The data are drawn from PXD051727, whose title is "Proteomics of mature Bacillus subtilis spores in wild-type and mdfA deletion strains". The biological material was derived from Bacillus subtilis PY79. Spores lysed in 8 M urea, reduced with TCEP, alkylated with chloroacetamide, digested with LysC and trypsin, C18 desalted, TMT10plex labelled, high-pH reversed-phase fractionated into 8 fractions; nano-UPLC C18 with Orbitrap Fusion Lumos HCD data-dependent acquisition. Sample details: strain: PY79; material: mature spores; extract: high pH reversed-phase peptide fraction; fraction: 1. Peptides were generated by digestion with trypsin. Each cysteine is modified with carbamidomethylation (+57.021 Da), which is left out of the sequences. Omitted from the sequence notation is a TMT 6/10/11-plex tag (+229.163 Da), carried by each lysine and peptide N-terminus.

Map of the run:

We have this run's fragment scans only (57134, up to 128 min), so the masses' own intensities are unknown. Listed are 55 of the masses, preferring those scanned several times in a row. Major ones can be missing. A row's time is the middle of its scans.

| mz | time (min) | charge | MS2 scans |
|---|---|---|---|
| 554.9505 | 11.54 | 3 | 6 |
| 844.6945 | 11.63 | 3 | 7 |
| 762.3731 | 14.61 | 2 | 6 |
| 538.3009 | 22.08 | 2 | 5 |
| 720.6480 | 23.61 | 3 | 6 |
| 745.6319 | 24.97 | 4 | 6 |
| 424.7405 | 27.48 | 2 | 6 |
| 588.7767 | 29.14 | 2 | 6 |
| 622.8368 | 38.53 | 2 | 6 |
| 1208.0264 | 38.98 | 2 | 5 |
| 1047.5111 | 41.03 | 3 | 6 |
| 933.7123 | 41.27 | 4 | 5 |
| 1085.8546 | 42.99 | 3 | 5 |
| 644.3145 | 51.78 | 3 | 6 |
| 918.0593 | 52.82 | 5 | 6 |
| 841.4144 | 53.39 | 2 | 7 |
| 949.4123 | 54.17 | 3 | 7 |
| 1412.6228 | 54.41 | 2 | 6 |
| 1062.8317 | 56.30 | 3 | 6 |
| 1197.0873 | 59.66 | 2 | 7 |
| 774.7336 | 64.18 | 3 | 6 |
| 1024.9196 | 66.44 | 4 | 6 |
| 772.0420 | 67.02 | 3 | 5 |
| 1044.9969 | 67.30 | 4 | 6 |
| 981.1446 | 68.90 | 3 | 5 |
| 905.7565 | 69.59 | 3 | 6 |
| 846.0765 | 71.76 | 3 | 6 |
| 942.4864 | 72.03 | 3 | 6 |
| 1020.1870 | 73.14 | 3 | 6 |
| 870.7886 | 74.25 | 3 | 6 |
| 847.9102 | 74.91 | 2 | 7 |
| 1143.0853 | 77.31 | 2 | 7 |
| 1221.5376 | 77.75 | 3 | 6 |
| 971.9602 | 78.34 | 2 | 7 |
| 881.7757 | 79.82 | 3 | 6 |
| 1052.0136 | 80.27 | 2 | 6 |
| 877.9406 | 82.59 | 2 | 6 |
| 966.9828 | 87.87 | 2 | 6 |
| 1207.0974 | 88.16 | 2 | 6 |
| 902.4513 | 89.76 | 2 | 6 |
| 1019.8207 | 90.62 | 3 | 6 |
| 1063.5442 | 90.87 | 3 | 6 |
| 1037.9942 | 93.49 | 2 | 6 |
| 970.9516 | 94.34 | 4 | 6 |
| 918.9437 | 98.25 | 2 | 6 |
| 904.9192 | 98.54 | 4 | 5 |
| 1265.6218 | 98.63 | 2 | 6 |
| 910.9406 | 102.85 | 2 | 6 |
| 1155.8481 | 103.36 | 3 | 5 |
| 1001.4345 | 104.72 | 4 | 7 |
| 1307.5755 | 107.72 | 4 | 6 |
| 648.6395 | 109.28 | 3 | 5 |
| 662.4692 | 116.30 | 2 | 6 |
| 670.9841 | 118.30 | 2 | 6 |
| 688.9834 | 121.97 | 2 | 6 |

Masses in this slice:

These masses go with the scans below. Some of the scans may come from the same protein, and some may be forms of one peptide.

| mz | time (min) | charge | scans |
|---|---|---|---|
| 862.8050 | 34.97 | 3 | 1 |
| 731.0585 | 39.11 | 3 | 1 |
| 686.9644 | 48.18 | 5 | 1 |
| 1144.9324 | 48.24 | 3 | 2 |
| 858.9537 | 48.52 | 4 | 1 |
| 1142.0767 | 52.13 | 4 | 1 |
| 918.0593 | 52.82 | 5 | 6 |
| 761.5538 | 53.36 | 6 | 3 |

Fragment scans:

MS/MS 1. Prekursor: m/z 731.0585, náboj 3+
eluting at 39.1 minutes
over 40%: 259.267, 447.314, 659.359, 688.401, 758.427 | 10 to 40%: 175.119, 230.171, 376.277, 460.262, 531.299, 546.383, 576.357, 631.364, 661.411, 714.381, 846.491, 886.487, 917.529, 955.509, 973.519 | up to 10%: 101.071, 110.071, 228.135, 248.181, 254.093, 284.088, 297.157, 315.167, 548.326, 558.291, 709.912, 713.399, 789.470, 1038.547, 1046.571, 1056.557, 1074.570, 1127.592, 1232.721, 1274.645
Identified fragments: 376.277 [y1], 447.314 [y2], 546.383 [y3], 661.411 [y4], 789.470 [y5], 846.491 [y6], 917.529 [y7], 1046.571 [y8], 460.262 [b2], 531.299 [b3], 659.359 [b4], 758.427 [b5], 886.487 [b6], 973.519 [b7], 1074.570 [b8], 1274.645 [b10], 955.509 [b7-H2O], 1056.557 [b8-H2O], 1127.592 [b9-H2O], 631.364 [a4], 228.135 [QV internal], 297.157 [VQS-H2O internal], 315.167 [VQS internal], 101.071 [imm Q], 230.171 [intact tag]
Best candidate: TEAQVQSTAEAGQDVAK [99%]
From: Dihydrolipoyllysine-residue acetyltransferase component of pyruvate dehydrogenase complex (pdhC, P21883)

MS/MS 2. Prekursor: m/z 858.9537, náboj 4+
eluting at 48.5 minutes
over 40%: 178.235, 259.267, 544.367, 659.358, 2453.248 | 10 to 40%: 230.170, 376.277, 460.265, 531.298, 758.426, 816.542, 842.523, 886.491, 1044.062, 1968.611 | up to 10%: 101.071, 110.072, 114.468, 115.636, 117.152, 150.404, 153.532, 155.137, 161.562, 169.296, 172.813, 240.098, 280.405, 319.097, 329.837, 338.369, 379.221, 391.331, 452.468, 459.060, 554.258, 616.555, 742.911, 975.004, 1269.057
Identified fragments: 376.277 [y1], 544.367 [y3], 460.265 [b2], 531.298 [b3], 659.358 [b4], 758.426 [b5], 886.491 [b6], 101.071 [imm Q], 230.170 [intact tag]
Best candidate: TEAQVQSTAEAGQDVAKEEQAQEPAK at M+2 [80%]
From: Dihydrolipoyllysine-residue acetyltransferase component of pyruvate dehydrogenase complex (pdhC, P21883), if the peptide is right

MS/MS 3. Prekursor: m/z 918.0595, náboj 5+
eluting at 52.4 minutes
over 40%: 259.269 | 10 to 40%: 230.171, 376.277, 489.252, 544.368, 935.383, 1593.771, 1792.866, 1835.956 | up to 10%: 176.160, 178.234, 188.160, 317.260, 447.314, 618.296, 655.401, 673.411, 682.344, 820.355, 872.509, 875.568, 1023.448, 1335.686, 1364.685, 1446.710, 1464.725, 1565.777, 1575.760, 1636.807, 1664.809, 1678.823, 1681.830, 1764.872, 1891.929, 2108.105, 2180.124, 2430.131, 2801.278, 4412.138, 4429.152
Identified fragments: 376.277 [y1], 447.314 [y2], 544.368 [y3], 673.411 [y4], 872.509 [y6], 2108.105 [y15], 489.252 [b3], 618.296 [b4], 820.355 [b6], 935.383 [b7], 682.344 [b9 2+], 1464.725 [b10], 1593.771 [b11], 1664.809 [b12], 1792.866 [b13], 1891.929 [b14], 2801.278 [b23], 655.401 [y4-H2O], 1446.710 [b10-H2O], 1575.760 [b11-H2O], 1565.777 [a11], 1636.807 [a12], 1764.872 [a13], 230.171 [intact tag]
Best candidate: GSDESDDAKTEAQVQSTAEAGQDVAKEEQAQEPAK plus a sodium ion in place of a proton (+21.982 Da), site not determined [90%]
From: Dihydrolipoyllysine-residue acetyltransferase component of pyruvate dehydrogenase complex (pdhC, P21883)

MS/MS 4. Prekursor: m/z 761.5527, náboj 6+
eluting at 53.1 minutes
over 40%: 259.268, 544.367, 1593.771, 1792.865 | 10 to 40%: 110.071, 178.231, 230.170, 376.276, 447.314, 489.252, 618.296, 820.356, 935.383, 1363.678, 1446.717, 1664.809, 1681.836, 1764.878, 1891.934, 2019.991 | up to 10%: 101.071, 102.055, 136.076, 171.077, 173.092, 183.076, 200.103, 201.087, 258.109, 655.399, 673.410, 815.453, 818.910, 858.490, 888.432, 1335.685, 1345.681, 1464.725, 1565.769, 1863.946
Against scan 3, this peptide measures about 21.99 Da lighter. Recurring here: that scan's b11, b12, b13, b14, y1, y2, y3 and y4.
Identified fragments: 376.276 [y1], 447.314 [y2], 544.367 [y3], 673.410 [y4], 489.252 [b3], 618.296 [b4], 820.356 [b6], 935.383 [b7], 1363.678 [b9], 1464.725 [b10], 1593.771 [b11], 1664.809 [b12], 1792.865 [b13], 1891.934 [b14], 2019.991 [b15], 655.399 [y4-H2O], 1446.717 [b10-H2O], 1335.685 [a9], 1565.769 [a11], 1764.878 [a13], 1863.946 [a14], 173.092 [TA internal], 183.076 [EA-H2O internal], 200.103 [AQ internal], 201.087 [EA internal], 258.109 [EQ internal], 101.071 [imm Q], 102.055 [imm E], 230.170 [intact tag]
Best candidate: GSDESDDAKTEAQVQSTAEAGQDVAKEEQAQEPAK [90%]
From: Dihydrolipoyllysine-residue acetyltransferase component of pyruvate dehydrogenase complex (pdhC, P21883)

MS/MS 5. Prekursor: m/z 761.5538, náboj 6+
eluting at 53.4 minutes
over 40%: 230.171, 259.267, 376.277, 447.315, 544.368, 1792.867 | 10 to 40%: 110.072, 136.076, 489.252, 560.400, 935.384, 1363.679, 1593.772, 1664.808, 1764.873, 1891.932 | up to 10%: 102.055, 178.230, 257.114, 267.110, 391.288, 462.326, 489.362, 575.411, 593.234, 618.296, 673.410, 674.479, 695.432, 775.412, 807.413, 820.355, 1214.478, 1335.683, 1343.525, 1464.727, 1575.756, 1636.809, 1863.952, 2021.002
Same precursor as scan 4 and at about the same time. Recurring here: scan 4's b11, b12, b13, b14, y1, y2, y3 and y4.
Identified fragments: 376.277 [y1], 447.315 [y2], 544.368 [y3], 673.410 [y4], 489.252 [b3], 618.296 [b4], 820.355 [b6], 935.384 [b7], 1363.679 [b9], 1464.727 [b10], 1593.772 [b11], 1664.808 [b12], 1792.867 [b13], 1891.932 [b14], 1575.756 [b11-H2O], 1335.683 [a9], 1636.809 [a12], 1764.873 [a13], 1863.952 [a14], 102.055 [imm E], 230.171 [intact tag]
Best candidate: GSDESDDAKTEAQVQSTAEAGQDVAKEEQAQEPAK [90%]
From: Dihydrolipoyllysine-residue acetyltransferase component of pyruvate dehydrogenase complex (pdhC, P21883)

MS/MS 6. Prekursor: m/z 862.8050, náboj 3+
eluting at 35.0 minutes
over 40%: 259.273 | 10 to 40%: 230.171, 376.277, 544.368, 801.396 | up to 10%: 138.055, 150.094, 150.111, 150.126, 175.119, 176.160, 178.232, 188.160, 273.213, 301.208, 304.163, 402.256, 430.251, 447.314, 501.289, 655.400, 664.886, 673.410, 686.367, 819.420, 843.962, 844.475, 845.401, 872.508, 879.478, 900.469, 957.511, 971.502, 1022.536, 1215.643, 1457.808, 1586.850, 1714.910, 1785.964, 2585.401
Against scan 4, this peptide measures about 1977.88 Da lighter. The peaks in common include that scan's y1, y2, y3 and y4.
Identified fragments: 376.277 [y1], 447.314 [y2], 544.368 [y3], 673.410 [y4], 872.508 [y6], 301.208 [b1], 430.251 [b2], 501.289 [b3], 686.367 [b5], 801.396 [b6], 900.469 [b7], 971.502 [b8], 664.886 [b9 2+], 1457.808 [b10], 1586.850 [b11], 1714.910 [b12], 957.511 [b14 2+], 655.400 [y4-H2O], 273.213 [a1], 402.256 [a2], 230.171 [intact tag]
Best candidate: AEAGQDVAKEEQAQEPAK [99%]
From: Dihydrolipoyllysine-residue acetyltransferase component of pyruvate dehydrogenase complex (pdhC, P21883)

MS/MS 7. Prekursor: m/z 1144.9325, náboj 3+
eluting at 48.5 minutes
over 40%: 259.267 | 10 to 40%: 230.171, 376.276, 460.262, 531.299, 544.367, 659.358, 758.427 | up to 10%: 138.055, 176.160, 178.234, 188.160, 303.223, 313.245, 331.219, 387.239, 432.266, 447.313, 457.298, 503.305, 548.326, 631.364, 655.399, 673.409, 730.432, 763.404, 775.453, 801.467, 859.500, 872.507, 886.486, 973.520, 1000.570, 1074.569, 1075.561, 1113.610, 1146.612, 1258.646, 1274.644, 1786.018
Identified fragments: 376.276 [y1], 447.313 [y2], 544.367 [y3], 673.409 [y4], 801.467 [y5], 872.507 [y6], 1000.570 [y7], 1258.646 [y9], 1786.018 [y12], 331.219 [b1], 460.262 [b2], 531.299 [b3], 659.358 [b4], 758.427 [b5], 886.486 [b6], 973.520 [b7], 1074.569 [b8], 1274.644 [b10], 655.399 [y4-H2O], 303.223 [a1], 432.266 [a2], 503.305 [a3], 631.364 [a4], 730.432 [a5], 230.171 [intact tag]
Best candidate: TEAQVQSTAEAGQDVAKEEQAQEPAK at M+2 [85%]; else TEAQVQSTAEAGQ[Deamidated]DVAKEEQAQEPAK at M+1 [15%]
From: Dihydrolipoyllysine-residue acetyltransferase component of pyruvate dehydrogenase complex (pdhC, P21883)

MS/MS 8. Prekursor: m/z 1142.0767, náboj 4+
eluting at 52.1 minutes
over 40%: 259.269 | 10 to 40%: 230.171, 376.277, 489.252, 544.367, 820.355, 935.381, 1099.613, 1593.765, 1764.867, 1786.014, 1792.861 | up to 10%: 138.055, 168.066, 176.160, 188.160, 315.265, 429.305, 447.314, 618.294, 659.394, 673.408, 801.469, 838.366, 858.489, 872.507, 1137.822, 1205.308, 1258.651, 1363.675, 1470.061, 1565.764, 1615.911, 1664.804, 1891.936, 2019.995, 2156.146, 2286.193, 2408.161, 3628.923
Identified fragments: 376.277 [y1], 447.314 [y2], 544.367 [y3], 673.408 [y4], 801.469 [y5], 872.507 [y6], 1258.651 [y9], 1615.911 [y10], 1786.014 [y12], 2286.193 [y17], 489.252 [b3], 618.294 [b4], 820.355 [b6], 935.381 [b7], 1363.675 [b9], 1593.765 [b11], 1664.804 [b12], 1792.861 [b13], 1891.936 [b14], 2019.995 [b15], 2408.161 [b19], 429.305 [y2-H2O], 1565.764 [a11], 1764.867 [a13], 659.394 [AKTE internal], 230.171 [intact tag]
Best candidate: GSDESDDAKTEAQVQSTAEAGQDVAKEEQAQEPAK at M+1 [85%]
From: Dihydrolipoyllysine-residue acetyltransferase component of pyruvate dehydrogenase complex (pdhC, P21883)

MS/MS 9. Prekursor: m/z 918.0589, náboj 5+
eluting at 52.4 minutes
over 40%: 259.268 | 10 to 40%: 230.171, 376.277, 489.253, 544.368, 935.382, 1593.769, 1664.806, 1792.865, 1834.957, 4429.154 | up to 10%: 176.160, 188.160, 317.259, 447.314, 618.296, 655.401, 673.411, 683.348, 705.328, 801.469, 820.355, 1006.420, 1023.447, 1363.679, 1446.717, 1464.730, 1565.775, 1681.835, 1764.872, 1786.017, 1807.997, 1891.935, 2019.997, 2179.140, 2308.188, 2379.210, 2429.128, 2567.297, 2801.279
Same precursor as scan 3 and at about the same time. Recurring here: that scan's b12, b13, b14, b23, y1, y2, y3 and y4.
Identified fragments: 376.277 [y1], 447.314 [y2], 544.368 [y3], 673.411 [y4], 801.469 [y5], 1786.017 [y12], 2179.140 [y16], 2308.188 [y17], 2379.210 [y18], 2567.297 [y20], 489.253 [b3], 618.296 [b4], 705.328 [b5], 820.355 [b6], 935.382 [b7], 1006.420 [b8], 1363.679 [b9], 1464.730 [b10], 1593.769 [b11], 1664.806 [b12], 1792.865 [b13], 1891.935 [b14], 2019.997 [b15], 2801.279 [b23], 655.401 [y4-H2O], 1446.717 [b10-H2O], 1565.775 [a11], 1764.872 [a13], 230.171 [intact tag]
Best candidate: GSDESDDAKTEAQVQSTAEAGQDVAKEEQAQEPAK + a sodium ion in place of a proton (+21.982 Da) (site open) [90%]
From: Dihydrolipoyllysine-residue acetyltransferase component of pyruvate dehydrogenase complex (pdhC, P21883)

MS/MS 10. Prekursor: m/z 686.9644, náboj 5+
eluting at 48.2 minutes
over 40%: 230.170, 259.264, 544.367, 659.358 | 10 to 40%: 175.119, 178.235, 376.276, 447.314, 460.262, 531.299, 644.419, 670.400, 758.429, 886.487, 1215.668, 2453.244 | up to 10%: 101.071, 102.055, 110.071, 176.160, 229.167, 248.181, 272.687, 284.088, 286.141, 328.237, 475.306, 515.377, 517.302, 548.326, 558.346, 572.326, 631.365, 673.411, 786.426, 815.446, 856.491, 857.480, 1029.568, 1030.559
Compared with scan 6, this peptide measures about 844.39 Da heavier. Shared peaks include that scan's y1, y2, y3 and y4.
Identified fragments: 376.276 [y1], 447.314 [y2], 544.367 [y3], 272.687 [y3 2+], 673.411 [y4], 786.426 [y18 3+], 460.262 [b2], 531.299 [b3], 659.358 [b4], 758.429 [b5], 886.487 [b6], 631.365 [a4], 286.141 [DVA internal], 558.346 [AKE internal], 101.071 [imm Q], 102.055 [imm E], 230.170 [intact tag]
Best candidate: TEAQVQSTAEAGQDVAKEEQAQEPAK [90%]
From: Dihydrolipoyllysine-residue acetyltransferase component of pyruvate dehydrogenase complex (pdhC, P21883)

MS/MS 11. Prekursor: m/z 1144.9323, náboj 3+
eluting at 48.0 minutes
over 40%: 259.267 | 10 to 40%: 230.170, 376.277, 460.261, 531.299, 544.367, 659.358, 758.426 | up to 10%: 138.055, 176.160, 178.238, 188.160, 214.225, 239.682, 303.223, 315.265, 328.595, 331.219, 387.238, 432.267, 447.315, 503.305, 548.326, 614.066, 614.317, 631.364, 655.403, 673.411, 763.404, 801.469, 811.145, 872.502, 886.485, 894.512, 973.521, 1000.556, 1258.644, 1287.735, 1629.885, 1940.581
Identified fragments: 376.277 [y1], 447.315 [y2], 544.367 [y3], 673.411 [y4], 801.469 [y5], 872.502 [y6], 1000.556 [y7], 1258.644 [y9], 331.219 [b1], 460.261 [b2], 531.299 [b3], 659.358 [b4], 758.426 [b5], 886.485 [b6], 973.521 [b7], 655.403 [y4-H2O], 303.223 [a1], 432.267 [a2], 503.305 [a3], 631.364 [a4], 230.170 [intact tag]
Best candidate: TEAQVQSTAEAGQDVAKEEQAQEPAK at M+2 [80%]; else TEAQVQSTAEAGQ[Deamidated]DVAKEEQAQEPAK at M+1 [15%]
From: Dihydrolipoyllysine-residue acetyltransferase component of pyruvate dehydrogenase complex (pdhC, P21883)

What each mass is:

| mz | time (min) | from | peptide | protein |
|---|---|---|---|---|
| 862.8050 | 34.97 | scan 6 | AEAGQDVAKEEQAQEPAK | pdhC |
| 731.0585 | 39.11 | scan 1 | TEAQVQSTAEAGQDVAK | pdhC |
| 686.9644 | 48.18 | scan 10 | TEAQVQSTAEAGQDVAKEEQAQEPAK | pdhC |
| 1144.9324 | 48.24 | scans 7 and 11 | TEAQVQSTAEAGQDVAKEEQAQEPAK at M+2 | pdhC |
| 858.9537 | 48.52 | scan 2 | TEAQVQSTAEAGQDVAKEEQAQEPAK at M+2 (uncertain) | pdhC, if the peptide is right |
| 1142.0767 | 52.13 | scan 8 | GSDESDDAKTEAQVQSTAEAGQDVAKEEQAQEPAK at M+1 | pdhC |
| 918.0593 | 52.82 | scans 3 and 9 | GSDESDDAKTEAQVQSTAEAGQDVAKEEQAQEPAK and a sodium ion in place of a proton (+21.982 Da), position not fixed by the fragments | pdhC |
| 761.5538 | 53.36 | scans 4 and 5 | GSDESDDAKTEAQVQSTAEAGQDVAKEEQAQEPAK | pdhC |

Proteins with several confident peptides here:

- Scans 1, 3, 4, 5, 6, 7, 8, 9, 10 and 11: 4 peptides of Dihydrolipoyllysine-residue acetyltransferase component of pyruvate dehydrogenase complex (pdhC, P21883). These scans cover residues 88-122 of its 442 residues. Scan 2 may belong here too.